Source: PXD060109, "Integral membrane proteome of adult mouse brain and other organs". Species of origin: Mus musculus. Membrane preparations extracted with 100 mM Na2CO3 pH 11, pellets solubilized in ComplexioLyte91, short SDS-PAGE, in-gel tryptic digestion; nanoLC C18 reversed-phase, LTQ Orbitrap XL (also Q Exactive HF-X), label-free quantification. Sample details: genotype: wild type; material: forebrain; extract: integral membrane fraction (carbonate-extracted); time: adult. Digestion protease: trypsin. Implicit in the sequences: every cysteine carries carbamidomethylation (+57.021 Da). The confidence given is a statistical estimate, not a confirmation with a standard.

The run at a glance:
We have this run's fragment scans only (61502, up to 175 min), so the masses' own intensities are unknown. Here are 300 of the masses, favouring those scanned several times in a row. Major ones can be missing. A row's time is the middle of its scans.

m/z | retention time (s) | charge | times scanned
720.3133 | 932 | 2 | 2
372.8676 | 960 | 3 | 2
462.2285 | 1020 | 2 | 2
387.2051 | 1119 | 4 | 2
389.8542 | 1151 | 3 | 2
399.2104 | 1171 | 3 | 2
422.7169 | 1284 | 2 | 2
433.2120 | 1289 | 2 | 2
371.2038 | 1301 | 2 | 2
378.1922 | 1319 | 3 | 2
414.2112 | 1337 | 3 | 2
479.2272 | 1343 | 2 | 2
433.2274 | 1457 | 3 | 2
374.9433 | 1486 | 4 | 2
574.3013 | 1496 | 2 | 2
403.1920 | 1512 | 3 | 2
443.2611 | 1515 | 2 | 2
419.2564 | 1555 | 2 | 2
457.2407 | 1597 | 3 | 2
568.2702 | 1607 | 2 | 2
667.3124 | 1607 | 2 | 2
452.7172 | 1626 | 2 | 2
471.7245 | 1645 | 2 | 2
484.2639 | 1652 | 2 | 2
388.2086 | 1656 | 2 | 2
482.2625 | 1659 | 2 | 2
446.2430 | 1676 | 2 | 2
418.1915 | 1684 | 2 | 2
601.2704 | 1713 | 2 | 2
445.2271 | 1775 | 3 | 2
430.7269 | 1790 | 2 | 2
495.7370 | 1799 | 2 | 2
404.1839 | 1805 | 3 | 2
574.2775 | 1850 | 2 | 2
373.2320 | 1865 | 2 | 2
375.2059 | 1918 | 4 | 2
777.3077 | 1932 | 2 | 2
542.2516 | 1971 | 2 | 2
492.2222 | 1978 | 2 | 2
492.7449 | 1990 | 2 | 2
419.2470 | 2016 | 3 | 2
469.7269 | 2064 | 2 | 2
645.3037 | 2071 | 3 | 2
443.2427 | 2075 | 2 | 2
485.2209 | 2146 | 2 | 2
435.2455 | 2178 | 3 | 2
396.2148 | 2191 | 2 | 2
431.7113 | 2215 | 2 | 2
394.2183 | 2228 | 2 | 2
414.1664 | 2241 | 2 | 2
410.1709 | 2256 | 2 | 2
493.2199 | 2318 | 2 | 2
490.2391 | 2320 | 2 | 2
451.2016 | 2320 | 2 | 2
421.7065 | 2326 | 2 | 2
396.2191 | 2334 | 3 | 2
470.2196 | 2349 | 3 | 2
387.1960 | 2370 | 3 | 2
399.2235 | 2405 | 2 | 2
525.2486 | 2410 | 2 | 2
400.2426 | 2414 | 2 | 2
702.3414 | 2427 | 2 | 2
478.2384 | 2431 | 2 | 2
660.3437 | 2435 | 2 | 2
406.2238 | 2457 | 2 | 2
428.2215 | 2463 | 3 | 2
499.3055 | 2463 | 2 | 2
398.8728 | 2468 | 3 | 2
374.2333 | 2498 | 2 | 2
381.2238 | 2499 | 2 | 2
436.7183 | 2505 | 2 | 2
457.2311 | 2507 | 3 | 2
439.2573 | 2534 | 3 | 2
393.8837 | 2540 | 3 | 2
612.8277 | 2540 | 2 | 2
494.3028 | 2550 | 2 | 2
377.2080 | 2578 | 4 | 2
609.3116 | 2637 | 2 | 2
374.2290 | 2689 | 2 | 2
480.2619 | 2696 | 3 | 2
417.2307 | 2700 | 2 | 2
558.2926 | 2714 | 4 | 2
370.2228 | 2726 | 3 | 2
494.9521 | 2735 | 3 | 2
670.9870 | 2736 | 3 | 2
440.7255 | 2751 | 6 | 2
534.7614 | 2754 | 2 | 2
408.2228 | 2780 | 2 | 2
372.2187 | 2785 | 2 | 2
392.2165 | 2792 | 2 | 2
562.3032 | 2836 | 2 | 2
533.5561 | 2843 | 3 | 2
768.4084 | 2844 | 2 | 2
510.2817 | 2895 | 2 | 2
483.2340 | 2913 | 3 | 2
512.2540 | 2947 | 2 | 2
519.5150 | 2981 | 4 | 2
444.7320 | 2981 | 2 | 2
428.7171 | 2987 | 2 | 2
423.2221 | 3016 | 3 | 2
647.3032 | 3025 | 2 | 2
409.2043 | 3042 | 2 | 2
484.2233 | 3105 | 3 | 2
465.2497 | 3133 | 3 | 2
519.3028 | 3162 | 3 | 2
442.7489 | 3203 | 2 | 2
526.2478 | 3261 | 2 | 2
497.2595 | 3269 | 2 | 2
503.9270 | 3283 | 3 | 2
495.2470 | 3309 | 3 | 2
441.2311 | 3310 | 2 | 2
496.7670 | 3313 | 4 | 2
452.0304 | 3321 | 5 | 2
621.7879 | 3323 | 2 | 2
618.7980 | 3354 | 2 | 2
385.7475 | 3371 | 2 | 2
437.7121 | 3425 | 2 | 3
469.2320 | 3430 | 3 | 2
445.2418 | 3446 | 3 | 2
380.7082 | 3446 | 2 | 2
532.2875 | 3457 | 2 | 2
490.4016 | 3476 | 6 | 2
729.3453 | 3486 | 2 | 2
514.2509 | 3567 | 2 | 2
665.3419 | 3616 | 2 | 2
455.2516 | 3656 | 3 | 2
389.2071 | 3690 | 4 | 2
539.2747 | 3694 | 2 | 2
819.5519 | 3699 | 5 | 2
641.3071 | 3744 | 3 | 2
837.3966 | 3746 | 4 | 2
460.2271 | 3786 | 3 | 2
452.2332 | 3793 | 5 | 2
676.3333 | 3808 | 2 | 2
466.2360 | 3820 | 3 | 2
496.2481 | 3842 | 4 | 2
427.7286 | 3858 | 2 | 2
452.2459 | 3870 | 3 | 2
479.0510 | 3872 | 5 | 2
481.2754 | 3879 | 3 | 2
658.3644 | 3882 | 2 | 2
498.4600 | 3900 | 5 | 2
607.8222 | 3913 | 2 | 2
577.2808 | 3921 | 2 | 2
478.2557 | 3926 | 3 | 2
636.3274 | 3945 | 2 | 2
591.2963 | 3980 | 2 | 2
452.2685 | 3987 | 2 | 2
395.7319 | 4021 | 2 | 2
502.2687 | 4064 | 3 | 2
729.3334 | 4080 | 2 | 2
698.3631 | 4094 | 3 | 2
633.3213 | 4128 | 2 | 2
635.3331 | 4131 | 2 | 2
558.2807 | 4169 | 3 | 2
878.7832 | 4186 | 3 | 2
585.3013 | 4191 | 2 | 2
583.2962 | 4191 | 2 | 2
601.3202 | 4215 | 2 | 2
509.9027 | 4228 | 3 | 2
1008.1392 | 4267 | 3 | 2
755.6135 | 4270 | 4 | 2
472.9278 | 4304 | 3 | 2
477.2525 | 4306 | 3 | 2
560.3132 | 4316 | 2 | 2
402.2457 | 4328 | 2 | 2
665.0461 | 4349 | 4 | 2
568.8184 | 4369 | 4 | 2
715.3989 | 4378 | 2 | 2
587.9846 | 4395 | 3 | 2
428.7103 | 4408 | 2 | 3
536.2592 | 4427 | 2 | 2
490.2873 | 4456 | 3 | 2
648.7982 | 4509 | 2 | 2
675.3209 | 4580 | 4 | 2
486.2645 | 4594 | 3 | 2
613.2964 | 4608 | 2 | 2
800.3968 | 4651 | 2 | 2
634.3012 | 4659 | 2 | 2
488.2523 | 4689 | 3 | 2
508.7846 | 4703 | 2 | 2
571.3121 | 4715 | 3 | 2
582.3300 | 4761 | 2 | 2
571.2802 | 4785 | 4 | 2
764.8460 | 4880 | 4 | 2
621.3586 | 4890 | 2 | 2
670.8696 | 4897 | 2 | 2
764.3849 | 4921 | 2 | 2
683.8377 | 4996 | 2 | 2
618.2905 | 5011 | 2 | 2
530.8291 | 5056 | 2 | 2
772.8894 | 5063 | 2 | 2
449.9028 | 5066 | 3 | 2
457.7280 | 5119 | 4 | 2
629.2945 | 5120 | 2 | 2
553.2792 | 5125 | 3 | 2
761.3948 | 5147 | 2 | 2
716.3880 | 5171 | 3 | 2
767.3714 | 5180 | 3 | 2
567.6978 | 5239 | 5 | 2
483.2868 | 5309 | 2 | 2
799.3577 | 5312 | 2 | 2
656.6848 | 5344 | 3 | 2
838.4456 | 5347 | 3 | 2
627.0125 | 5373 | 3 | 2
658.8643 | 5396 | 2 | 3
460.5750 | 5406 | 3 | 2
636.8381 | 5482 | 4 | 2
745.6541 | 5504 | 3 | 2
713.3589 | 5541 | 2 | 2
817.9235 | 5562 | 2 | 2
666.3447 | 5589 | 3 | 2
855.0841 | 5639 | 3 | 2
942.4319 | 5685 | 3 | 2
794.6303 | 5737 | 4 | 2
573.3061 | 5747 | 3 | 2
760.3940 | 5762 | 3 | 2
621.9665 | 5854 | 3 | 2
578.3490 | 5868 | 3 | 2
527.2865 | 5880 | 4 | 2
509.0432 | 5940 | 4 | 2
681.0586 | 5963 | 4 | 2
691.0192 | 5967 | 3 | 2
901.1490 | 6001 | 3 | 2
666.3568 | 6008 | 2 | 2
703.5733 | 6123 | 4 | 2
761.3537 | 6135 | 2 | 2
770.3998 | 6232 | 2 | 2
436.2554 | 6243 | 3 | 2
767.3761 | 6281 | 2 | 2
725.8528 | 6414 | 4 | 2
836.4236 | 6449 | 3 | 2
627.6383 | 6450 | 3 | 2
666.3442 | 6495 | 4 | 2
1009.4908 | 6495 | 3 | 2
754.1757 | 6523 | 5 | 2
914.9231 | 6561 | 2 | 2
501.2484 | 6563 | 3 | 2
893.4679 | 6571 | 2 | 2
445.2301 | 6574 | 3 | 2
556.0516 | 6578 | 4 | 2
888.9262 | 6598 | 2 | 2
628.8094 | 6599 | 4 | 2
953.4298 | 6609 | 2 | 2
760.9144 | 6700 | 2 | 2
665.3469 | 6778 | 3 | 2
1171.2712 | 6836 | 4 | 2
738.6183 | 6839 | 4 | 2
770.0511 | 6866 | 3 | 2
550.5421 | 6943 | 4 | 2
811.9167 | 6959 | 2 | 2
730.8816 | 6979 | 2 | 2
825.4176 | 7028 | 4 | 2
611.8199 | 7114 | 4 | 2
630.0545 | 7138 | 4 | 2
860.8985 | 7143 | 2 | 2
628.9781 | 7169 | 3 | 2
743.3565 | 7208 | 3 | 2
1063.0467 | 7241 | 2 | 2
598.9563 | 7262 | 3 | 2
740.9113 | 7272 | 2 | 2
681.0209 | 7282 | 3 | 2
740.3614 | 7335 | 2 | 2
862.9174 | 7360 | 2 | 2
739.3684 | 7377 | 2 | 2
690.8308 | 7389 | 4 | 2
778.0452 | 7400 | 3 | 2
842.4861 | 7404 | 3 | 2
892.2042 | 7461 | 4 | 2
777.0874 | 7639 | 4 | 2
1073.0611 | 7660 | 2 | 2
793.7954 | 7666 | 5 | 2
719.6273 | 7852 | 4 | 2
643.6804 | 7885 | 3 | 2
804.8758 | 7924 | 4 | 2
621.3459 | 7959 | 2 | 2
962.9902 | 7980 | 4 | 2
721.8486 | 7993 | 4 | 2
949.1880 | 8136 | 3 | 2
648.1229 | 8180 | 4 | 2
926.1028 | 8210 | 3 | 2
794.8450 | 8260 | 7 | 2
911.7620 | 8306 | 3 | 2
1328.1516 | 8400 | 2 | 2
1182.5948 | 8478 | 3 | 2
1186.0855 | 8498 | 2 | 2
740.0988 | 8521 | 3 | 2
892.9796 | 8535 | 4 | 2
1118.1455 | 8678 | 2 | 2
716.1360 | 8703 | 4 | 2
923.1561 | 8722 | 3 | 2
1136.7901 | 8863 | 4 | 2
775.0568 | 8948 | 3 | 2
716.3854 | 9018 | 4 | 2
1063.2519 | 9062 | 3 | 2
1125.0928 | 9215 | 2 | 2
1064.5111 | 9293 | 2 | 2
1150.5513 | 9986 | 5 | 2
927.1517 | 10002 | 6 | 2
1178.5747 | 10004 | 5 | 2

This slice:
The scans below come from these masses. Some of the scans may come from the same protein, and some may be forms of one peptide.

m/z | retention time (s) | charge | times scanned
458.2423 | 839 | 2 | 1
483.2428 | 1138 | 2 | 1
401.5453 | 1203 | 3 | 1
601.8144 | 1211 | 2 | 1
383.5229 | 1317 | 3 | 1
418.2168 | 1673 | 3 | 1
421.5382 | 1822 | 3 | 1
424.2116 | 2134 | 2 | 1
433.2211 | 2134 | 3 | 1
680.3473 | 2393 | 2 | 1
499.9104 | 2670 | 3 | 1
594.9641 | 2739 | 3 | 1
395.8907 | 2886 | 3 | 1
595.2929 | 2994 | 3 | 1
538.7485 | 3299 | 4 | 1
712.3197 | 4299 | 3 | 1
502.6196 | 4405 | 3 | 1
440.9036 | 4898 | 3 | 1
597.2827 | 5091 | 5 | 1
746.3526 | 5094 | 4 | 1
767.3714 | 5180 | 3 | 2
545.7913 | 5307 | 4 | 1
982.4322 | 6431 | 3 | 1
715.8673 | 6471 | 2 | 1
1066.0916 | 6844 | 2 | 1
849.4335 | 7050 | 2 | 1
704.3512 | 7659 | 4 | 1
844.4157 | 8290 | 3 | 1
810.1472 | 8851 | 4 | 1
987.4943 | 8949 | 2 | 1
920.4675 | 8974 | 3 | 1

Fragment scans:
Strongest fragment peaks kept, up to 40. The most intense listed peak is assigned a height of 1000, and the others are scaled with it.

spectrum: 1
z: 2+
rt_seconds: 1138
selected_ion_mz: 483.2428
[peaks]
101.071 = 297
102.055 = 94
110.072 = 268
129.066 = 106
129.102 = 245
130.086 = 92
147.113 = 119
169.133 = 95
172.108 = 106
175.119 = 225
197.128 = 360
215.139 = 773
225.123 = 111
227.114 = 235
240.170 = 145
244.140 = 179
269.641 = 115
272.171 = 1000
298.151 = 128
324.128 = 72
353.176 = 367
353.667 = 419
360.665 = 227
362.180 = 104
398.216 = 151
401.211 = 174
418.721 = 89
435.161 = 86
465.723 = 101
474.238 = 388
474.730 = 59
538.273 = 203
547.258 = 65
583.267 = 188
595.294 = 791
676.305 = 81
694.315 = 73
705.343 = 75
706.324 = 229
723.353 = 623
Candidate: EIQGHEPR
Confidence in the match: 0.99
Protein: Spectrin beta chain (Sptbn2, Q68FG2)
Explained peaks:
* 272.171 = y2
* 595.294 = y5
* 215.139 = a2
* 723.353 = y6
* 353.667 = y6-17^2
* 474.238 = precursor-18^2
* 101.071 = Q immonium
* 110.072 = H immonium
* 706.324 = y6-17
* 175.119 = y1
* 538.273 = y4
* 401.211 = y3
* 298.151 = y5^2
* 269.641 = y4^2
* 225.123 = b2-18
* 362.180 = y6^2
* 102.055 = a1
* 418.721 = y7^2
* 676.305 = b6-18
* 705.343 = y6-18
* 694.315 = b6
* 324.128 = internal GHE
* 547.258 = b5-18
* 474.730 = precursor-17^2

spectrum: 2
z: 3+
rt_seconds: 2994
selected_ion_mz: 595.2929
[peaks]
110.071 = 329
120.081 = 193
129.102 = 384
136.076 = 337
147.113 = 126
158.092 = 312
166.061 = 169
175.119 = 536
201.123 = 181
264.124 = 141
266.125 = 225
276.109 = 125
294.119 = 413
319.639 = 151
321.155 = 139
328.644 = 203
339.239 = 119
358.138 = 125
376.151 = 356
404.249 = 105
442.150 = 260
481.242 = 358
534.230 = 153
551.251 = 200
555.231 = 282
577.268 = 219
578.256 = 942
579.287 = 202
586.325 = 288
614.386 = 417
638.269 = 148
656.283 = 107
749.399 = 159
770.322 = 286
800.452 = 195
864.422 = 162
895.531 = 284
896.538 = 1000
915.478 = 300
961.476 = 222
Candidate: HGSCITNVN[+0.9840]GEPLKEK
Confidence in the match: 0.99
Protein: Isoform 2 of Sodium/potassium/calcium exchanger 2 (Slc24a2, Q8BUN9-2) (or a close relative)
Explained peaks:
* 614.386 = y5
* 129.102 = y1-18
* 110.071 = H immonium
* 915.478 = y8
* 770.322 = b7
* 555.231 = b5
* 442.150 = b4
* 328.644 = b6^2
* 800.452 = y7
* 319.639 = b6-18^2
* 638.269 = b6-18
* 147.113 = y1
* 339.239 = internal PLK
* 656.283 = b6
* 404.249 = y3

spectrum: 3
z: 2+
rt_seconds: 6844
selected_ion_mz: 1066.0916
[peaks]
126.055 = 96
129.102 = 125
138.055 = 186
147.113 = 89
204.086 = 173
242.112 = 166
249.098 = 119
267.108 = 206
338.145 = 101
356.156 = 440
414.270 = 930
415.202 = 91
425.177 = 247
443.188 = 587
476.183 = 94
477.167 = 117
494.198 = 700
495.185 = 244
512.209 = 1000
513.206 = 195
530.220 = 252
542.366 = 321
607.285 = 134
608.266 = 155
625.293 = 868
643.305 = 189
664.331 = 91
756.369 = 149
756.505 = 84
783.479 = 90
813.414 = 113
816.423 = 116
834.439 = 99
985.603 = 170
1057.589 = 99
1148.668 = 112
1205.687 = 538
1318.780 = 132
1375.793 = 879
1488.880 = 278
Candidate: none found

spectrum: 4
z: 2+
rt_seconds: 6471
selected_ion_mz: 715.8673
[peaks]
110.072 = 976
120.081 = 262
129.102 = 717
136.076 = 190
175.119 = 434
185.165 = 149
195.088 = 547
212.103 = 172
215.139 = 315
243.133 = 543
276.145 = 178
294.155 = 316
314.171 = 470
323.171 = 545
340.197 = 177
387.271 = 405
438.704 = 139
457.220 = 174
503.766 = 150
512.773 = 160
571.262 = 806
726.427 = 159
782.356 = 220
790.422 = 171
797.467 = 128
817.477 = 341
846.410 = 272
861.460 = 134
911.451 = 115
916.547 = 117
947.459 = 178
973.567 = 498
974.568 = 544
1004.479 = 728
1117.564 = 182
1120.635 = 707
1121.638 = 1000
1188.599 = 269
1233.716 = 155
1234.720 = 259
Candidate: LEALGTGWEELGR
Confidence in the match: 0.99
Protein: Spectrin beta chain (Sptbn2, Q68FG2)
Explained peaks:
* 1004.479 = y9
* 243.133 = b2
* 314.171 = b3
* 175.119 = y1
* 215.139 = a2
* 846.410 = y7
* 1188.599 = y11
* 1117.564 = y10
* 947.459 = y8
Another precursor seems to contribute: HGVYNPNKIFGVTTLDIVR (3+, m/z 715.06): b2 195.088, b3 294.155, y3 387.271, b4 457.220, b5 571.262, b7 782.356, y7 817.477, y8 916.547, y9 973.567, y10 1120.635, y11 1233.716

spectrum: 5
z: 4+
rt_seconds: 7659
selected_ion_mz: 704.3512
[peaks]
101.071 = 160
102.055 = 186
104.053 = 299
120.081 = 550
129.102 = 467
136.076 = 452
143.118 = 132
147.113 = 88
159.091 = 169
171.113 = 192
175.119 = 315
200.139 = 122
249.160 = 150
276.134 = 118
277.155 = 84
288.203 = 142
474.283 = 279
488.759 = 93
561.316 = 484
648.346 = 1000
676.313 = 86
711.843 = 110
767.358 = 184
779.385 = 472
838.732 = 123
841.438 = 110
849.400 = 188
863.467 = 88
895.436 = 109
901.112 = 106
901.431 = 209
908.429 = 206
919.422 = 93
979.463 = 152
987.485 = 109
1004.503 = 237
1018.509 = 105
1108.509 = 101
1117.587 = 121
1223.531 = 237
Candidate: LGLQDGKEYLFQAKDEAEMSSWLR
Confidence in the match: 0.99
Protein: Spectrin beta chain (Sptbn2, Q68FG2)
Explained peaks:
* 648.346 = y5
* 120.081 = F immonium
* 561.316 = y4
* 779.385 = y6
* 136.076 = Y immonium
* 175.119 = y1
* 104.053 = M immonium
* 474.283 = y3
* 1004.503 = b9
* 1223.531 = y10
* 908.429 = y7
* 171.113 = b2
* 849.400 = y14^2
* 102.055 = E immonium
* 767.358 = y13-17^2
* 159.091 = W immonium
* 101.071 = Q immonium
* 979.463 = y8
* 249.160 = internal YL-28
* 288.203 = y2
* 143.118 = a2
* 200.139 = internal AK
* 1117.587 = b10
* 276.134 = internal FQ
* 841.438 = b8
* 711.843 = y12^2
* 987.485 = y16^2
* 901.112 = y23^3
* 1018.509 = b18^2
* 1108.509 = y9
* 676.313 = y11^2
* 277.155 = internal YL

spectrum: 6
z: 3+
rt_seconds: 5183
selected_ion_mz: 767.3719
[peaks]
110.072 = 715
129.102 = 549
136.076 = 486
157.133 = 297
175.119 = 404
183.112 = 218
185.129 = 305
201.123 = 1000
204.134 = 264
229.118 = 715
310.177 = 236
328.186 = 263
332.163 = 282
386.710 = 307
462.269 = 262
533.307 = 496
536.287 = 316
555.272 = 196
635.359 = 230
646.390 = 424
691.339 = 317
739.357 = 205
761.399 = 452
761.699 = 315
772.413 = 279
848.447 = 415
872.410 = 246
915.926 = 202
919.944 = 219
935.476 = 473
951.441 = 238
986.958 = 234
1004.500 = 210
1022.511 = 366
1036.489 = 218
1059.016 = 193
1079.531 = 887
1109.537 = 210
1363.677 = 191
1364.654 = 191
Candidate: EVVAASHELGQDYEHVTM[+15.9949]LR
Confidence in the match: 0.95
Protein: Spectrin beta chain (Sptbn2, Q68FG2)
Explained peaks:
* 201.123 = a2
* 110.072 = H immonium
* 229.118 = b2
* 136.076 = Y immonium
* 175.119 = y1
* 536.287 = y4
* 761.699 = precursor-17^3
* 386.710 = y6^2
* 772.413 = y6
* 328.186 = b3
* 872.410 = y14^2
* 951.441 = y16^2
* 310.177 = b3-18
* 986.958 = y17^2
* 635.359 = y5
* 1036.489 = y18^2
* 1004.500 = y18-64^2
* 739.357 = y12^2
* 915.926 = y15^2
Another precursor seems to contribute: LAM[+15.9949]LQEHVGNLGSSSDLASTVR (3+, m/z 767.72): b2 185.129, b3 332.163, y4 462.269, y5 533.307, y6 646.390, y8 848.447, y9 935.476, y10 1022.511, y11 1079.531, b10 1109.537, y14 1363.677

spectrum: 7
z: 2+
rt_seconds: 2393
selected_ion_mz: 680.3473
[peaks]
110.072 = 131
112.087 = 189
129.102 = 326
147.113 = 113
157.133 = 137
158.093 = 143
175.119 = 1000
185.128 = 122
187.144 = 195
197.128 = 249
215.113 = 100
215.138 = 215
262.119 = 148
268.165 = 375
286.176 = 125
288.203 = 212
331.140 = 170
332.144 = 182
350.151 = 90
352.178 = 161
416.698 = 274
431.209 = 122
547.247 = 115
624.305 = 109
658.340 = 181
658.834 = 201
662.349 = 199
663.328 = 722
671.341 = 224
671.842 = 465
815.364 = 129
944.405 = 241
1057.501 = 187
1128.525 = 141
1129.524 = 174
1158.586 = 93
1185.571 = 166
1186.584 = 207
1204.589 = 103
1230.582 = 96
Candidate: LTALEERENER
Confidence in the match: 0.99
Protein: Spectrin beta chain (Sptbn2, Q68FG2)
Explained peaks:
* 175.119 = y1
* 268.165 = b3-18
* 416.698 = y6^2
* 197.128 = b2-18
* 944.405 = y7-17
* 671.341 = precursor-18^2
* 215.138 = b2
* 1186.584 = b10 iso1
* 187.144 = a2
* 112.087 = R-17 immonium
* 1057.501 = y8-17
* 1129.524 = y9-17 iso1
* 1185.571 = b10
* 352.178 = y5^2
* 158.093 = y1-17
* 1128.525 = y9-17
* 157.133 = internal AL-28
* 815.364 = y6-17
* 286.176 = b3
* 185.128 = internal AL
* 547.247 = y4

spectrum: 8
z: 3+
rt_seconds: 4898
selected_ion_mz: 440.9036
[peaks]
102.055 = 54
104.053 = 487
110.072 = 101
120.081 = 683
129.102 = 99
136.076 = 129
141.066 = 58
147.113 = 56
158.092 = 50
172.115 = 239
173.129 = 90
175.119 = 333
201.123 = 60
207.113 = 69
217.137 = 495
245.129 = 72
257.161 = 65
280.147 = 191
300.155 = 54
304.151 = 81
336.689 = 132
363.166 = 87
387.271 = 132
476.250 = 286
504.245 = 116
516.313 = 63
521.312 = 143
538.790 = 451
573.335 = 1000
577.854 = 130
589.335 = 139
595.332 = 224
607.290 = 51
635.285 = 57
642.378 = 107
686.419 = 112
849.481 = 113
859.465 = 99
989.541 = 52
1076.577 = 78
Candidate: no peptide assigned

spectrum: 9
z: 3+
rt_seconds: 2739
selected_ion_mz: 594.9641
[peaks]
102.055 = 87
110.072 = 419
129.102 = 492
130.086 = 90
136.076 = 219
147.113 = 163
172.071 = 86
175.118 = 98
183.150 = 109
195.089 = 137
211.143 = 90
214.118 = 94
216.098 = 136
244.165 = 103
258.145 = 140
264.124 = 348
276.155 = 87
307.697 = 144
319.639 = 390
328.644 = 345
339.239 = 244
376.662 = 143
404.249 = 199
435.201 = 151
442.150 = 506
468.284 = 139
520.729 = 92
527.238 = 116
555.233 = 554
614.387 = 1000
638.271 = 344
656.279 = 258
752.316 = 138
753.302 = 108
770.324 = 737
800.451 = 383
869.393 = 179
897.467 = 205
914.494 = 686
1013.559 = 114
Relative to scan 2, the neutral mass is about 0.99 Da lighter. The peaks in common include scan 2's b5, b6, b6^2, b7, y1, y3, y5 and y7. Moved by the same mass: scan 2's y8 to 914.494.
Candidate: HGSCITNVNGEPLKEK
Confidence in the match: 0.99
Protein: Isoform 2 of Sodium/potassium/calcium exchanger 2 (Slc24a2, Q8BUN9-2) (or a close relative)
Explained peaks:
* 614.387 = y5
* 770.324 = b7
* 914.494 = y8
* 555.233 = b5
* 442.150 = b4
* 129.102 = y1-18
* 110.072 = H immonium
* 319.639 = b6-18^2
* 800.451 = y7
* 328.644 = b6^2
* 638.271 = b6-18
* 656.279 = b6
* 339.239 = internal PLK
* 897.467 = y8-17
* 404.249 = y3
* 869.393 = b8
* 147.113 = y1
* 435.201 = b8^2
* 307.697 = y5^2
* 376.662 = b7-18^2
* 258.145 = y2-18
* 468.284 = internal EPLK
* 752.316 = b7-18
* 195.089 = b2
* 216.098 = internal TN
* 527.238 = a5
* 1013.559 = y9
* 183.150 = internal PL-28
* 753.302 = b7-17
* 214.118 = internal NV
* 520.729 = b10^2
* 211.143 = internal PL
* 130.086 = y1-17
* 102.055 = E immonium
* 276.155 = y2
* 172.071 = internal NG

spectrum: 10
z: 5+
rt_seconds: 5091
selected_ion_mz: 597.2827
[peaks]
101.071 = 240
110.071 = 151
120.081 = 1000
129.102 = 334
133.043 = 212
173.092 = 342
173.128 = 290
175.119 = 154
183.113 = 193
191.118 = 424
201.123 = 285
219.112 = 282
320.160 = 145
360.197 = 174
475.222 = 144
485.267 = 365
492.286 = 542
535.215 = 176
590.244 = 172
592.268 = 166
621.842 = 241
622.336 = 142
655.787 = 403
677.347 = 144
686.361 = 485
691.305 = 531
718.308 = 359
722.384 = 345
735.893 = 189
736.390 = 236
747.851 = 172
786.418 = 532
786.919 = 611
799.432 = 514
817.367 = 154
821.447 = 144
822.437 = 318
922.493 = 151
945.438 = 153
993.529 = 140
Candidate: RHCAYEHDIQALSTQVQQVQDDGQR
Confidence in the match: 0.90
Protein: Spectrin beta chain (Sptbn2, Q68FG2)
Explained peaks:
* 691.305 = b11^2
* 655.787 = b10^2
* 718.308 = y6
* 101.071 = Q immonium
* 133.043 = C(cam) immonium
* 535.215 = b8^2
* 360.197 = y3
* 747.851 = b12^2
* 590.244 = y5
* 175.119 = y1
* 817.367 = y7
* 945.438 = y8
* 110.071 = H immonium
* 475.222 = y4

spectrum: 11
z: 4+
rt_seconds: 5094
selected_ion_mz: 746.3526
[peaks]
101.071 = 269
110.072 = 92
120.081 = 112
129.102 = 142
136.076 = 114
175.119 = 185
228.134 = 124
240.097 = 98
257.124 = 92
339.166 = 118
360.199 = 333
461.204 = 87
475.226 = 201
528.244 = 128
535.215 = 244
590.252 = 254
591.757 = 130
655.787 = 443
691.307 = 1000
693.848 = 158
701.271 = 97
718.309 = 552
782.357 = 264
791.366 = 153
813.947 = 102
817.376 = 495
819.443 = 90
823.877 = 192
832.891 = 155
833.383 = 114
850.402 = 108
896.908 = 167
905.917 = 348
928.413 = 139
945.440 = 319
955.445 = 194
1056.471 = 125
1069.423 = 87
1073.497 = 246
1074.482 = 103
Same neutral mass as scan 10, in a different charge state and at about the same time. Shared peaks include scan 10's b11^2, y1, y3, y4, y5, y6, y7 and y8.
Candidate: RHCAYEHDIQALSTQVQQVQDDGQR
Confidence in the match: 0.99
Protein: Spectrin beta chain (Sptbn2, Q68FG2)
Explained peaks:
* 691.307 = b11^2
* 718.309 = y6
* 817.376 = y7
* 655.787 = b10^2
* 905.917 = b15^2
* 360.199 = y3
* 945.440 = y8
* 101.071 = Q immonium
* 782.357 = b13-18^2
* 590.252 = y5
* 1073.497 = y9
* 535.215 = b8^2
* 475.226 = y4
* 955.445 = b16^2
* 175.119 = y1
* 896.908 = b15-18^2
* 791.366 = b13^2
* 928.413 = y8-17
* 591.757 = b9^2
* 528.244 = y9-18^2
* 1056.471 = y9-17
* 228.134 = internal QV
* 833.383 = b14-17^2
* 136.076 = Y immonium
* 257.124 = internal QQ
* 110.072 = H immonium
* 461.204 = b11^3
* 1069.423 = b8

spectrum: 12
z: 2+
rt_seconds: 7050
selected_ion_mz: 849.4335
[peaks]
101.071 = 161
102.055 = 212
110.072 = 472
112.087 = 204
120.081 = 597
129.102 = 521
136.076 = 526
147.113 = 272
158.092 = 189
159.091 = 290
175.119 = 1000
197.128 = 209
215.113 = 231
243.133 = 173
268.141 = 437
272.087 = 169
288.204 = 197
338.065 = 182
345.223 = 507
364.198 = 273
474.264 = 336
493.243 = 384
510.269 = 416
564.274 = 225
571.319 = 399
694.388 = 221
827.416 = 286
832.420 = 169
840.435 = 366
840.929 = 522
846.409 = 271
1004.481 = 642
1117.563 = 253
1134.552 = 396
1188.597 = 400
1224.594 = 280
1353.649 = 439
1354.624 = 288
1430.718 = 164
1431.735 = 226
Relative to scan 4, the neutral mass is about 267.13 Da heavier. The peaks in common include that scan's y1, y7, y9, y10 and y11. Shifted by that mass: that scan's b2 to 510.269 (b4 here).
Candidate: [-17.0265]-QRLEALGTGWEELGR
Confidence in the match: 0.99
Protein: Spectrin beta chain (Sptbn2, Q68FG2)
Explained peaks:
* 175.119 = y1
* 1004.481 = y9
* 840.929 = precursor-17^2
* 345.223 = y3
* 1353.649 = b12
* 268.141 = b2
* 510.269 = b4
* 1188.597 = y11
* 493.243 = b4-17
* 840.435 = precursor-18^2
* 474.264 = y4
* 159.091 = W immonium
* 1224.594 = b11
* 364.198 = b3-17
* 846.409 = y7
* 1117.563 = y10
* 215.113 = y2-17
* 564.274 = b5-17
* 694.388 = b6
* 102.055 = E immonium
* 112.087 = R-17 immonium
* 158.092 = y1-17
* 243.133 = internal LE
* 1430.718 = y13
* 101.071 = Q immonium

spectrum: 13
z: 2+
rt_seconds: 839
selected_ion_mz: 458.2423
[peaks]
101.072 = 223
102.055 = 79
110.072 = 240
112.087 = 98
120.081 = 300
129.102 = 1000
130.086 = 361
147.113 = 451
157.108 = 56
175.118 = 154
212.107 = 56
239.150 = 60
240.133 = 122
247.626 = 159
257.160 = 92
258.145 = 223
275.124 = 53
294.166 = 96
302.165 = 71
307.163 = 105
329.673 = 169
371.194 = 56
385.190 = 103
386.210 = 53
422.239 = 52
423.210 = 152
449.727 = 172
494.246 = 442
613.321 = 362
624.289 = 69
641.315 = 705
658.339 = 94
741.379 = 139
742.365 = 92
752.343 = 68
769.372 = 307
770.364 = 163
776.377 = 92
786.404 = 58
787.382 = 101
Candidate: RHEAFQK
Confidence in the match: 0.99
Protein: Spectrin beta chain (Sptbn2, Q68FG2)
Explained peaks:
* 129.102 = y1-18
* 641.315 = b5
* 147.113 = y1
* 494.246 = b4
* 613.321 = a5
* 130.086 = y1-17
* 769.372 = b6
* 120.081 = F immonium
* 110.072 = H immonium
* 258.145 = y2-17
* 101.072 = Q immonium
* 449.727 = precursor-17^2
* 247.626 = b4^2
* 423.210 = b3
* 741.379 = a6
* 385.190 = b6^2
* 112.087 = R-17 immonium
* 294.166 = b2
* 257.160 = y2-18
* 102.055 = E immonium
* 624.289 = b5-17
* 752.343 = b6-17
* 422.239 = y3

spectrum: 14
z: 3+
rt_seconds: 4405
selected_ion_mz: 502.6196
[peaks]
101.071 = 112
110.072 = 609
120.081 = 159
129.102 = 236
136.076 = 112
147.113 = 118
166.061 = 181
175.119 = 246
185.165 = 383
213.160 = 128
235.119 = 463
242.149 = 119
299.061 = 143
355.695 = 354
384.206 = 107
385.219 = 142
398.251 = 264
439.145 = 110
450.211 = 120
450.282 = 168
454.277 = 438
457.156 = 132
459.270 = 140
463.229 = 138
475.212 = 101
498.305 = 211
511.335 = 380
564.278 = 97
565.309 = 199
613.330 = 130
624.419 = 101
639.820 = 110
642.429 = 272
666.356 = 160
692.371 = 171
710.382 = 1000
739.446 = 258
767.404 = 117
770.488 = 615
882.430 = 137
Candidate: RQLLLDTTDKFR
Confidence in the match: 0.99
Protein: Spectrin beta chain (Sptbn2, Q68FG2)
Explained peaks:
* 511.335 = b4
* 398.251 = b3
* 739.446 = b6
* 175.119 = y1
* 565.309 = y4
* 450.282 = y3
* 666.356 = y5
* 120.081 = F immonium
* 882.430 = y7
* 767.404 = y6
* 101.071 = Q immonium
* 384.206 = y6^2
* 624.419 = b5
Another precursor seems to contribute: VLQEDTLPDLHTK (3+, m/z 503.60): y1 147.113, b2 213.160, y3 385.219, y4 498.305, y5 613.330, y6 710.382

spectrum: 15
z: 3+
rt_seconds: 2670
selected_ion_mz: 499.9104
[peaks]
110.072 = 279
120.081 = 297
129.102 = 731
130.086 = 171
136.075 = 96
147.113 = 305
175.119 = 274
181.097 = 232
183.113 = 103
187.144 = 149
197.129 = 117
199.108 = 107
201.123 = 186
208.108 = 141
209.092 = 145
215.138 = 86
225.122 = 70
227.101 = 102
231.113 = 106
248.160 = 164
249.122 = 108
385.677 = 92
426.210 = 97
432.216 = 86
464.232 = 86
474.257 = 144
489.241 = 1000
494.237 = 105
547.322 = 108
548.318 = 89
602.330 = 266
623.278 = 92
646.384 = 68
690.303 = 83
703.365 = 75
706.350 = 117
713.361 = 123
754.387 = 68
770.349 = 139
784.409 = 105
Candidate: EFSKDTSTIGQER
Confidence in the match: 0.90
Protein: Spectrin beta chain (Sptbn2, Q68FG2)
Explained peaks:
* 489.241 = y4
* 120.081 = F immonium
* 175.119 = y1
* 602.330 = y5
* 249.122 = a2
* 494.237 = precursor-17^3
* 432.216 = y3
* 690.303 = b6-18
* 703.365 = y6

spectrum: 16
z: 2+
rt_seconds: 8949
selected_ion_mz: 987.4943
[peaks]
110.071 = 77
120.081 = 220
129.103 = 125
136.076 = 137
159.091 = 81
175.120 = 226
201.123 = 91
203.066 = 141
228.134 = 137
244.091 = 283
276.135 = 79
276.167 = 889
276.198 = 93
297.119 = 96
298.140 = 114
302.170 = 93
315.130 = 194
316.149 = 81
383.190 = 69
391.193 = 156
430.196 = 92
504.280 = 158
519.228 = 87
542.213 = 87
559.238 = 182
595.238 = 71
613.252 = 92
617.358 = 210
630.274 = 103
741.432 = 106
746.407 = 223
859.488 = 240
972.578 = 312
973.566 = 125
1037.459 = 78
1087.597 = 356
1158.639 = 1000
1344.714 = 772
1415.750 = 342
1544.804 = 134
Candidate: DSLNEAWADLLELLDTR
Confidence in the match: 0.99
Protein: Spectrin beta chain (Sptbn2, Q68FG2)
Explained peaks:
* 1158.639 = y10
* 276.167 = y2
* 1344.714 = y11
* 1087.597 = y9
* 1415.750 = y12
* 972.578 = y8
* 244.091 = internal NE
* 859.488 = y7
* 175.120 = y1
* 746.407 = y6
* 617.358 = y5
* 315.130 = internal NEA
* 559.238 = b5
* 504.280 = y4
* 391.193 = y3
* 203.066 = b2
* 228.134 = internal LN
* 1544.804 = y13
* 298.140 = b3-18
* 630.274 = b6
* 297.119 = internal NEA-18
* 430.196 = b4
* 613.252 = b6-17
* 201.123 = internal SL
* 542.213 = b5-17
* 316.149 = b3
* 159.091 = W immonium

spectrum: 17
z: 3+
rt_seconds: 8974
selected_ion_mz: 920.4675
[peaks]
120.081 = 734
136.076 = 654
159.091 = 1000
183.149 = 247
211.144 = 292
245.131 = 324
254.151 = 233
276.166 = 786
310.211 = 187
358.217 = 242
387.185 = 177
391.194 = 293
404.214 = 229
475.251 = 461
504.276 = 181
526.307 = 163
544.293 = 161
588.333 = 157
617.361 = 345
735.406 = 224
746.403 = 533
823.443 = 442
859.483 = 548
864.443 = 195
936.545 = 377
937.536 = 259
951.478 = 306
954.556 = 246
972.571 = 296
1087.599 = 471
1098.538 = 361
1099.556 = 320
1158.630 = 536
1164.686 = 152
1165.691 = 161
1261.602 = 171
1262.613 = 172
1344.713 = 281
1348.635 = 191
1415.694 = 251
Relative to scan 16, this peptide measures about 785.41 Da heavier. Shared peaks include scan 16's y4, y5, y6, y7, y8, y9, y10 and y11.
Candidate: ATVAEWKDSLNEAWADLLELLDTR
Confidence in the match: 0.90
Protein: Spectrin beta chain (Sptbn2, Q68FG2)
Explained peaks:
* 159.091 = W immonium
* 276.166 = y2
* 859.483 = y7
* 1158.630 = y10
* 746.403 = y6
* 1087.599 = y9
* 617.361 = y5
* 972.571 = y8
* 391.194 = y3
* 1344.713 = y11
* 954.556 = y8-18
* 254.151 = b3-18
* 504.276 = y4
Another precursor seems to contribute: LLSGVGIGGSIPIVFSYFSEFLAQEK (3+, m/z 920.16): y3 404.214, y4 475.251, y5 588.333, y6 735.406, y7 864.443, y8 951.478, y9 1098.538, y10 1261.602, y11 1348.635

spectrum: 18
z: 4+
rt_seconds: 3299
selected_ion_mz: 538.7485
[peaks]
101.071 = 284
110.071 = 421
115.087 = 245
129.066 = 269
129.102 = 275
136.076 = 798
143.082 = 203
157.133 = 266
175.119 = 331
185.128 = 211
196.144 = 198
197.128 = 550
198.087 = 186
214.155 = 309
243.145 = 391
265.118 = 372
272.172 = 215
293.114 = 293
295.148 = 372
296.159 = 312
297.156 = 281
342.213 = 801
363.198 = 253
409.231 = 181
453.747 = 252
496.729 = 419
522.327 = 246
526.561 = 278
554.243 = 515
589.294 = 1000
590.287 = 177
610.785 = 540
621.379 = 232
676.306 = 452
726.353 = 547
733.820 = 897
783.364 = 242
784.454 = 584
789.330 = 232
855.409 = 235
Candidate: QLAASSQDMIDHEHPESTR
Confidence in the match: 0.99
Protein: Spectrin beta chain (Sptbn2, Q68FG2)
Explained peaks:
* 589.294 = y5
* 733.820 = y12^2
* 726.353 = y6
* 610.785 = y10^2
* 554.243 = y9^2
* 676.306 = y11^2
* 110.071 = H immonium
* 496.729 = y8^2
* 295.148 = y5^2
* 175.119 = y1
* 296.159 = b3-17
* 214.155 = a2
* 101.071 = a1
* 157.133 = internal LA-28
* 363.198 = y3
* 115.087 = internal AA-28
* 783.364 = b8-18
* 789.330 = y13-17^2
* 185.128 = internal LA
* 143.082 = internal AA

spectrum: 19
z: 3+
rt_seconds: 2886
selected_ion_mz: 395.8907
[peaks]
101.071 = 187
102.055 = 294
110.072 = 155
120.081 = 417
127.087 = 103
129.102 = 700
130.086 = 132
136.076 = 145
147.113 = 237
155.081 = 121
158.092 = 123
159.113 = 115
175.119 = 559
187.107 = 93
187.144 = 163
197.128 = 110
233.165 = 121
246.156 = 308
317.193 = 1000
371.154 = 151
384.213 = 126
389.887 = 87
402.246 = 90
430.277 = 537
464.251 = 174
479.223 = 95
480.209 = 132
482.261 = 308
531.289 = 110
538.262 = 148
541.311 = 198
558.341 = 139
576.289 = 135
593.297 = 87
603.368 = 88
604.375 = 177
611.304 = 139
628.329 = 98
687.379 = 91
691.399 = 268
Candidate: QEKLEQLAAR
Confidence in the match: 0.99
Protein: Spectrin beta chain (Sptbn2, Q68FG2)
Explained peaks:
* 317.193 = y3
* 175.119 = y1
* 430.277 = y4
* 246.156 = y2
* 482.261 = b4-17
* 102.055 = E immonium
* 541.311 = y5-17
* 101.071 = a1
* 611.304 = b5-17
* 558.341 = y5
* 158.092 = y1-17
* 628.329 = b5
* 687.379 = y6
* 389.887 = precursor-18^3

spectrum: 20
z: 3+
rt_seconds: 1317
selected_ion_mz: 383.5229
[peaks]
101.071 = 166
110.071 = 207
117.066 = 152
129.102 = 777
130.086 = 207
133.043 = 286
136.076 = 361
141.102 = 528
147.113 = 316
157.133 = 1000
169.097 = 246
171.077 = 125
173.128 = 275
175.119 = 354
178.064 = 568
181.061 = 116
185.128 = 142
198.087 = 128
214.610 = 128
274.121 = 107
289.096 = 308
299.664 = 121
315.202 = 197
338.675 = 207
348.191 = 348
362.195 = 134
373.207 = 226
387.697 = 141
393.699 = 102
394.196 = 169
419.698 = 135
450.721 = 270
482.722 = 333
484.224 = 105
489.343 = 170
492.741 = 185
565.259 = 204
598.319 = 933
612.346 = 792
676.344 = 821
Candidate: ALCQPM[+15.9949]KER
Confidence in the match: 0.90
Protein: Spectrin beta chain (Sptbn2, Q68FG2)
Explained peaks:
* 157.133 = a2
* 676.344 = y5
* 612.346 = y5-64
* 175.119 = y1
* 482.722 = y7^2
* 133.043 = C(cam) immonium
* 450.721 = y7-64^2
* 338.675 = y5^2
* 394.196 = y6-17^2
* 101.071 = Q immonium
* 185.128 = b2
* 393.699 = y6-18^2

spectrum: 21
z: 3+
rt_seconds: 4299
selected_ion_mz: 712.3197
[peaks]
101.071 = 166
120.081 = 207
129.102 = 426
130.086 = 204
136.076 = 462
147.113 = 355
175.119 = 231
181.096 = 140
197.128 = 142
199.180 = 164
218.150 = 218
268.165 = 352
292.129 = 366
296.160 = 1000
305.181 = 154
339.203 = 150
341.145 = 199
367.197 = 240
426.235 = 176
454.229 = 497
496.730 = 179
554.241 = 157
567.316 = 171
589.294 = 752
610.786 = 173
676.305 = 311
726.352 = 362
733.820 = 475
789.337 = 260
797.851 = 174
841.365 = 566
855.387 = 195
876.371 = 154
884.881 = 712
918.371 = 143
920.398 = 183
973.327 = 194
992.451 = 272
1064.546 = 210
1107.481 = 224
Compared with scan 18, the neutral mass is about 17.03 Da lighter. Recurring here: scan 18's y1, y5, y6, y8^2, y9^2, y10^2, y11^2 and y12^2.
Candidate: [-17.0265]-QLAASSQDMIDHEHPESTR
Confidence in the match: 0.99
Protein: Spectrin beta chain (Sptbn2, Q68FG2)
Explained peaks:
* 296.160 = b3
* 589.294 = y5
* 884.881 = y15^2
* 841.365 = y14^2
* 454.229 = b5
* 733.820 = y12^2
* 726.352 = y6
* 268.165 = a3
* 676.305 = y11^2
* 992.451 = y8
* 789.337 = y13-17^2
* 367.197 = b4
* 175.119 = y1
* 1107.481 = y9
* 855.387 = y7
* 920.398 = y16^2
* 496.730 = y8^2
* 426.235 = a5
* 797.851 = y13^2
* 610.786 = y10^2
* 101.071 = Q immonium
* 554.241 = y9^2
* 876.371 = y15-17^2
* 339.203 = a4
* 197.128 = a2

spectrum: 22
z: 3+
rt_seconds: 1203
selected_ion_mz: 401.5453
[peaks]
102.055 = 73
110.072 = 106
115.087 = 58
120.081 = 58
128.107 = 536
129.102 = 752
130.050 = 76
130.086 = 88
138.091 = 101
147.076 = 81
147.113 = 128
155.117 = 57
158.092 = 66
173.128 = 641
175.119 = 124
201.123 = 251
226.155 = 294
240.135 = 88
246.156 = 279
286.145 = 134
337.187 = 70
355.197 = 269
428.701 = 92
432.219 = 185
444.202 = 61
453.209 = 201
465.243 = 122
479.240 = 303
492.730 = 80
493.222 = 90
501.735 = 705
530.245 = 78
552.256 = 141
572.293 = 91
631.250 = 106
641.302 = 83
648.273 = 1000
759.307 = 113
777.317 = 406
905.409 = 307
Candidate: RREESLGEAR
Confidence in the match: 0.90
Protein: Spectrin beta chain (Sptbn2, Q68FG2)
Explained peaks:
* 479.240 = b8^2
* 246.156 = y2
* 432.219 = y4
* 175.119 = y1
* 641.302 = b5-17
* 102.055 = E immonium
* 158.092 = y1-17

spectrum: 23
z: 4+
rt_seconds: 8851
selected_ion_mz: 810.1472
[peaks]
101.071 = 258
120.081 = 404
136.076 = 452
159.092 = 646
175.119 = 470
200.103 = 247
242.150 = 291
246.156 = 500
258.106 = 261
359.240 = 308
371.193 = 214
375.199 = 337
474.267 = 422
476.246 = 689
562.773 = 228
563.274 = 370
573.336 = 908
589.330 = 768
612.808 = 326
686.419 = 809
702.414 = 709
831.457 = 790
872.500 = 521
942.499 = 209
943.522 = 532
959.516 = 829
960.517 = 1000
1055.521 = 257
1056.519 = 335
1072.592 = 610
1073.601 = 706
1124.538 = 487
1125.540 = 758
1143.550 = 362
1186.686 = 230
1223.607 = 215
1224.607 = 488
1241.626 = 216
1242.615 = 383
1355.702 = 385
Candidate: AQQLAQAASLYQFQADANDMEAWLVDALR
Confidence in the match: 0.90
Protein: Spectrin beta chain (Sptbn2, Q68FG2)
Explained peaks:
* 573.336 = y5
* 686.419 = y6
* 159.092 = W immonium
* 872.500 = y7
* 175.119 = y1
* 136.076 = Y immonium
* 474.267 = y4
* 120.081 = F immonium
* 359.240 = y3
* 258.106 = internal ADA
* 101.071 = Q immonium
* 200.103 = b2
Another precursor seems to contribute: NLFTHLDDVSVLLQEIITEAR (3+, m/z 809.44): y2 246.156, y3 375.199, y4 476.246, y5 589.330, y6 702.414, y7 831.457, y8 959.516, b9 1055.521

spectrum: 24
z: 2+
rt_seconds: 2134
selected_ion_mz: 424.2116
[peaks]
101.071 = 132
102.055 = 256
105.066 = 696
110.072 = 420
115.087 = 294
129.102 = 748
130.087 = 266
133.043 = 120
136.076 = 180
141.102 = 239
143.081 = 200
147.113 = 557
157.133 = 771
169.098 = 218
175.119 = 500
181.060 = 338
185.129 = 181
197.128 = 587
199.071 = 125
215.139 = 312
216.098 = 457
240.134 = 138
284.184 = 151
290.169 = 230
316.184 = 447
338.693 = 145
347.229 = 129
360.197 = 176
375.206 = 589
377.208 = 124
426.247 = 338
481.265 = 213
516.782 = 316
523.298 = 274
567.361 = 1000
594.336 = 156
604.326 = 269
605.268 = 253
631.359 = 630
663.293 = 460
Candidate: ALCQPMK
Confidence in the match: 0.75
Close rivals: none of these (0.25)
Protein: Spectrin beta chain (Sptbn2, Q68FG2), if the peptide is right
Explained peaks:
* 157.133 = a2
* 129.102 = y1-18
* 375.206 = y3
* 147.113 = y1
* 663.293 = y5
* 130.087 = y1-17
* 185.129 = b2
* 101.071 = Q immonium
* 133.043 = C(cam) immonium

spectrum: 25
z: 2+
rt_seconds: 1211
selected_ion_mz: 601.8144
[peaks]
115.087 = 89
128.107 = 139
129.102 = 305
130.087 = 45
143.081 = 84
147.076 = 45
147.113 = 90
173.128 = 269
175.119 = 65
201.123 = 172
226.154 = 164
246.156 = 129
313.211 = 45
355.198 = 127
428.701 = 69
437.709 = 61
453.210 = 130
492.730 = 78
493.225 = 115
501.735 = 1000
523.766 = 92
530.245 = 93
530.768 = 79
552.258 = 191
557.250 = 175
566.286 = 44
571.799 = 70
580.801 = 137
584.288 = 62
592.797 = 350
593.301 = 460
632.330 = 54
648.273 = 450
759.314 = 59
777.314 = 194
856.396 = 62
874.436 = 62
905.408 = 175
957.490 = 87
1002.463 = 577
Candidate: RREESLGEAR
Confidence in the match: 0.90
Protein: Spectrin beta chain (Sptbn2, Q68FG2)
Explained peaks:
* 593.301 = precursor-17^2
* 246.156 = y2
* 523.766 = y9^2
* 957.490 = b8
* 175.119 = y1
* 632.330 = y6
* 313.211 = b2

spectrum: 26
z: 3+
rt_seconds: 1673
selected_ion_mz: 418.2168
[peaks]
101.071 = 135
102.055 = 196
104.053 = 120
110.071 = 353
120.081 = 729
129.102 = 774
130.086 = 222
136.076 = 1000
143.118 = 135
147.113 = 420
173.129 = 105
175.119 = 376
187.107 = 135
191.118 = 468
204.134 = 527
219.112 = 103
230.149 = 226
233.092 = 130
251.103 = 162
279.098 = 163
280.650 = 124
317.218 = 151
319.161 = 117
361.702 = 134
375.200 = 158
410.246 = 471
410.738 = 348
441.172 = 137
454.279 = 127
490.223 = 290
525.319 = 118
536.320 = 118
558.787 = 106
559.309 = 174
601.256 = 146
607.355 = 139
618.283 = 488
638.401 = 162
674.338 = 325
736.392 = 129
Candidate: KQEMEAFNKK
Confidence in the match: 0.90
Protein: Spectrin beta chain (Sptbn2, Q68FG2)
Explained peaks:
* 129.102 = y1-18
* 120.081 = b2-18^2
* 147.113 = y1
* 490.223 = y8-17^2
* 130.086 = y1-17
* 102.055 = E immonium
* 607.355 = y5
* 101.071 = Q immonium
* 736.392 = y6
* 104.053 = M immonium
* 536.320 = y4

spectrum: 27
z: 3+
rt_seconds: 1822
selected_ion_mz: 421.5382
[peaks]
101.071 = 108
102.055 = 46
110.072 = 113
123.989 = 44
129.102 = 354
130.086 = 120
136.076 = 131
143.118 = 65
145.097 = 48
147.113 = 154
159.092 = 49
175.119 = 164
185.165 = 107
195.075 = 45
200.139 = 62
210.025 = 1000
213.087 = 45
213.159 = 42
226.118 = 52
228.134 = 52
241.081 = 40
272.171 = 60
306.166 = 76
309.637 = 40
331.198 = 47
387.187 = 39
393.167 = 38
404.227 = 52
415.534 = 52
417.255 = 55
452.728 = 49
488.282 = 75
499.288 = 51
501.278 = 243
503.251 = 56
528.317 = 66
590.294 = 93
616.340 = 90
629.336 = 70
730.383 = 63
Candidate: QETADKWQEK
Confidence in the match: 0.90
Protein: Spectrin beta chain (Sptbn2, Q68FG2)
Explained peaks:
* 129.102 = y1-18
* 147.113 = y1
* 130.086 = y1-17
* 101.071 = a1
* 590.294 = y4
* 503.251 = y8^2
* 415.534 = precursor-18^3
* 159.092 = W immonium
* 452.728 = y7^2
* 102.055 = E immonium
* 241.081 = b2-17
* 387.187 = y3-17

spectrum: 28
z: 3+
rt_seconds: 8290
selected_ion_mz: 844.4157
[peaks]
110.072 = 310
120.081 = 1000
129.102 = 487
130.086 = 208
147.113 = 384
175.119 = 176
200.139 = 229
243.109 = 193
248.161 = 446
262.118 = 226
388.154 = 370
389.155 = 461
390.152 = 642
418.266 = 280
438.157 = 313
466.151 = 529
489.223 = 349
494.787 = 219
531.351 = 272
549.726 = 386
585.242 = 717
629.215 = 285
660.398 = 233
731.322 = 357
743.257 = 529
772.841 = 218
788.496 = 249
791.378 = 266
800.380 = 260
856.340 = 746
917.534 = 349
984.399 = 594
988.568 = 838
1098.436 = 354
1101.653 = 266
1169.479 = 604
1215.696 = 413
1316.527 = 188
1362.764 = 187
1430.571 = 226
Candidate: CN[-17.0265]AHYNLQNAFNLAEKELGLTK
Confidence in the match: 0.70
Close rivals: none of these (0.30)
Protein: Spectrin beta chain (Sptbn2, Q68FG2), if the peptide is right
Explained peaks:
* 120.081 = F immonium
* 988.568 = y9
* 856.340 = b7
* 585.242 = b10^2
* 1169.479 = b10
* 984.399 = b8
* 466.151 = b4
* 743.257 = b6
* 129.102 = y1-18
* 248.161 = y2
* 1215.696 = y11
* 549.726 = b9^2
* 147.113 = y1
* 1098.436 = b9
* 917.534 = y8
* 438.157 = a4
* 110.072 = H immonium
* 629.215 = b5
* 418.266 = y4
* 531.351 = y5
* 1101.653 = y10
* 788.496 = y7
* 660.398 = y6
* 262.118 = internal FN
* 494.787 = y9^2
* 130.086 = y1-17
* 243.109 = internal QN
* 1362.764 = y12

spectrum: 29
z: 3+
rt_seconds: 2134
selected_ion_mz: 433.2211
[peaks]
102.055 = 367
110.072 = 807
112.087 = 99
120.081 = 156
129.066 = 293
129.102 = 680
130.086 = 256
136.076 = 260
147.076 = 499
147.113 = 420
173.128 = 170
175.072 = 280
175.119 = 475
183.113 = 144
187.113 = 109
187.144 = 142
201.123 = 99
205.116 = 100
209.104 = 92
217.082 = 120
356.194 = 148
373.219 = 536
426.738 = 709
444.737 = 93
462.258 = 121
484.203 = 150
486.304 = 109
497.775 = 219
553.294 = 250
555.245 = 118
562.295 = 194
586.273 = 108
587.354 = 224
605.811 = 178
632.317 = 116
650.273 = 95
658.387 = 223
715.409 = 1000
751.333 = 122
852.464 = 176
Candidate: SSEAAHGATLPTR
Confidence in the match: 0.99
Protein: Spectrin beta chain (Sptbn2, Q68FG2)
Explained peaks:
* 715.409 = y7
* 110.072 = H immonium
* 426.738 = y8^2
* 373.219 = y3
* 147.076 = a2
* 175.119 = y1
* 102.055 = E immonium
* 129.066 = internal GA
* 175.072 = b2
* 553.294 = y11-18^2
* 587.354 = y5
* 658.387 = y6
* 497.775 = y10^2
* 562.295 = y11^2
* 605.811 = y12^2
* 852.464 = y8
* 356.194 = y3-17
* 462.258 = y9^2
* 217.082 = internal SE
* 486.304 = y4
* 187.113 = y3^2
* 112.087 = R-17 immonium
* 209.104 = internal AH

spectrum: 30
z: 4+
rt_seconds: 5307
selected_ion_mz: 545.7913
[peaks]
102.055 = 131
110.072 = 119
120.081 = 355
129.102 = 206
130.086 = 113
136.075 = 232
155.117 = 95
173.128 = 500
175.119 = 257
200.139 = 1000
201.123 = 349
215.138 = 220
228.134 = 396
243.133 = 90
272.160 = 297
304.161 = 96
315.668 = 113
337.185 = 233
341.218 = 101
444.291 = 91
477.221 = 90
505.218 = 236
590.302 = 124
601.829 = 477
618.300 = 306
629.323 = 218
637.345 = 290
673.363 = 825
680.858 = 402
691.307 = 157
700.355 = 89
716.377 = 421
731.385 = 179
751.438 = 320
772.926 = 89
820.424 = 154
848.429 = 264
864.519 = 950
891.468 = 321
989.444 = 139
Candidate: EQQHLLASADTGRDLTGVLR
Confidence in the match: 0.90
Protein: Spectrin beta chain (Sptbn2, Q68FG2)
Explained peaks:
* 601.829 = y11^2
* 716.377 = y14^2
* 680.858 = y13^2
* 618.300 = b5-18
* 272.160 = internal LAS
* 637.345 = y12^2
* 175.119 = y1
* 505.218 = b4-18
* 731.385 = b6-18
* 820.424 = b7
* 102.055 = a1
* 110.072 = H immonium
* 444.291 = y4
* 772.926 = y15^2

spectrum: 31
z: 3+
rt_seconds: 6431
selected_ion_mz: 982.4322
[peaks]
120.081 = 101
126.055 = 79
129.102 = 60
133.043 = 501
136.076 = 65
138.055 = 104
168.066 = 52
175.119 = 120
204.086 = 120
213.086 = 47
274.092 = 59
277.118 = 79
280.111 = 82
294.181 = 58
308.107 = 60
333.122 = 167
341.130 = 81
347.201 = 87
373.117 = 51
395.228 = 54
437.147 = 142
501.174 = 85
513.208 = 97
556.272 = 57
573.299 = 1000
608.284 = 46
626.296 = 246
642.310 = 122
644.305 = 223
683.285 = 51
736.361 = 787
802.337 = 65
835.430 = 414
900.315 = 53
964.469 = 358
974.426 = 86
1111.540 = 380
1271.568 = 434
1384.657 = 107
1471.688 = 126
Candidate: TACPTITNDPDCQSLCFEVYPETAR
Confidence in the match: 0.99
Protein: Isoform 2 of Sodium/potassium/calcium exchanger 2 (Slc24a2, Q8BUN9-2) (or a close relative)
Explained peaks:
* 573.299 = y5
* 736.361 = y6
* 133.043 = C(cam) immonium
* 1271.568 = y10
* 835.430 = y7
* 1111.540 = y9
* 964.469 = y8
* 626.296 = b6-18
* 644.305 = b6
* 333.122 = b3
* 437.147 = internal CFE
* 1471.688 = y12
* 642.310 = internal PTITND
* 175.119 = y1
* 1384.657 = y11
* 120.081 = F immonium
* 513.208 = b5-18
* 347.201 = y3
* 974.426 = b9
* 501.174 = internal PDCQ
* 280.111 = internal CF-28
* 277.118 = internal FE
* 136.076 = Y immonium
* 308.107 = internal CF
* 556.272 = y9^2
* 373.117 = internal PDC
* 213.086 = internal DP

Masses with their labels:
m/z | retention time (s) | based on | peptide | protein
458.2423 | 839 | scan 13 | RHEAFQK | Sptbn2
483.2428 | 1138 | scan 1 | EIQGHEPR | Sptbn2
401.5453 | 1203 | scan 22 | RREESLGEAR | Sptbn2
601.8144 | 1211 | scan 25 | RREESLGEAR | Sptbn2
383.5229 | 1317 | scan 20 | ALCQPM[+15.9949]KER | Sptbn2
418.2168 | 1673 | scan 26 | KQEMEAFNKK | Sptbn2
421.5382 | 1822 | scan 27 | QETADKWQEK | Sptbn2
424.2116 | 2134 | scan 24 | ALCQPMK (uncertain) | Sptbn2, if the peptide is right
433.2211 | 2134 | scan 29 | SSEAAHGATLPTR | Sptbn2
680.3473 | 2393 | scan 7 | LTALEERENER | Sptbn2
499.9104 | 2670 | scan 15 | EFSKDTSTIGQER | Sptbn2
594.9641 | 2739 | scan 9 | HGSCITNVNGEPLKEK | Slc24a2 (or a close relative)
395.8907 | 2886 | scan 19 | QEKLEQLAAR | Sptbn2
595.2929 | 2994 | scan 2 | HGSCITNVN[+0.9840]GEPLKEK | Slc24a2 (or a close relative)
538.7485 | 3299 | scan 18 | QLAASSQDMIDHEHPESTR | Sptbn2
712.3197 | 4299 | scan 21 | [-17.0265]-QLAASSQDMIDHEHPESTR | Sptbn2
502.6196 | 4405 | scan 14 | RQLLLDTTDKFR | Sptbn2
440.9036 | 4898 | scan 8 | no label | -
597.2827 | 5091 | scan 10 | RHCAYEHDIQALSTQVQQVQDDGQR | Sptbn2
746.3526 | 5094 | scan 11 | RHCAYEHDIQALSTQVQQVQDDGQR | Sptbn2
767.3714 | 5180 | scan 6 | EVVAASHELGQDYEHVTM[+15.9949]LR | Sptbn2
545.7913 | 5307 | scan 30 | EQQHLLASADTGRDLTGVLR | Sptbn2
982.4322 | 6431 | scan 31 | TACPTITNDPDCQSLCFEVYPETAR | Slc24a2 (or a close relative)
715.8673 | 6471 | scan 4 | LEALGTGWEELGR | Sptbn2
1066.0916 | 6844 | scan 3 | no label | -
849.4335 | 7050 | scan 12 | [-17.0265]-QRLEALGTGWEELGR | Sptbn2
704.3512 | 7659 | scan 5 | LGLQDGKEYLFQAKDEAEMSSWLR | Sptbn2
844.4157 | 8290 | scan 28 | CN[-17.0265]AHYNLQNAFNLAEKELGLTK (uncertain) | Sptbn2, if the peptide is right
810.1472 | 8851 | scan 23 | AQQLAQAASLYQFQADANDMEAWLVDALR | Sptbn2
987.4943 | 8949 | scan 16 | DSLNEAWADLLELLDTR | Sptbn2
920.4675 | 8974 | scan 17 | ATVAEWKDSLNEAWADLLELLDTR | Sptbn2

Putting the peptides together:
- Scans 1, 4, 5, 6, 7, 10, 11, 12, 13, 14, 15, 16, 17, 18, 19, 20, 21, 22, 23, 25, 26, 27, 29 and 30: 21 peptides of Spectrin beta chain (Sptbn2, Q68FG2). These scans cover residues 420-429, 659-678, 740-768, 1056-1065, 1145-1159, 1472-1480, 1536-1543, 1646-1664, 1714-1733, 1738-1750, 1770-1793, 1841-1865, 1900-1911, 1996-2005, 2054-2060, 2075-2085, 2199-2211, 2228-2237 and 2298-2321 of its 2388 residues. Scans 24 and 28 may belong here too.
- Scans 2, 9 and 31: 2 peptides of Isoform 2 of Sodium/potassium/calcium exchanger 2 (Slc24a2, Q8BUN9-2). These scans cover residues 325-365 of its 711 residues. Each could also come from a close relative.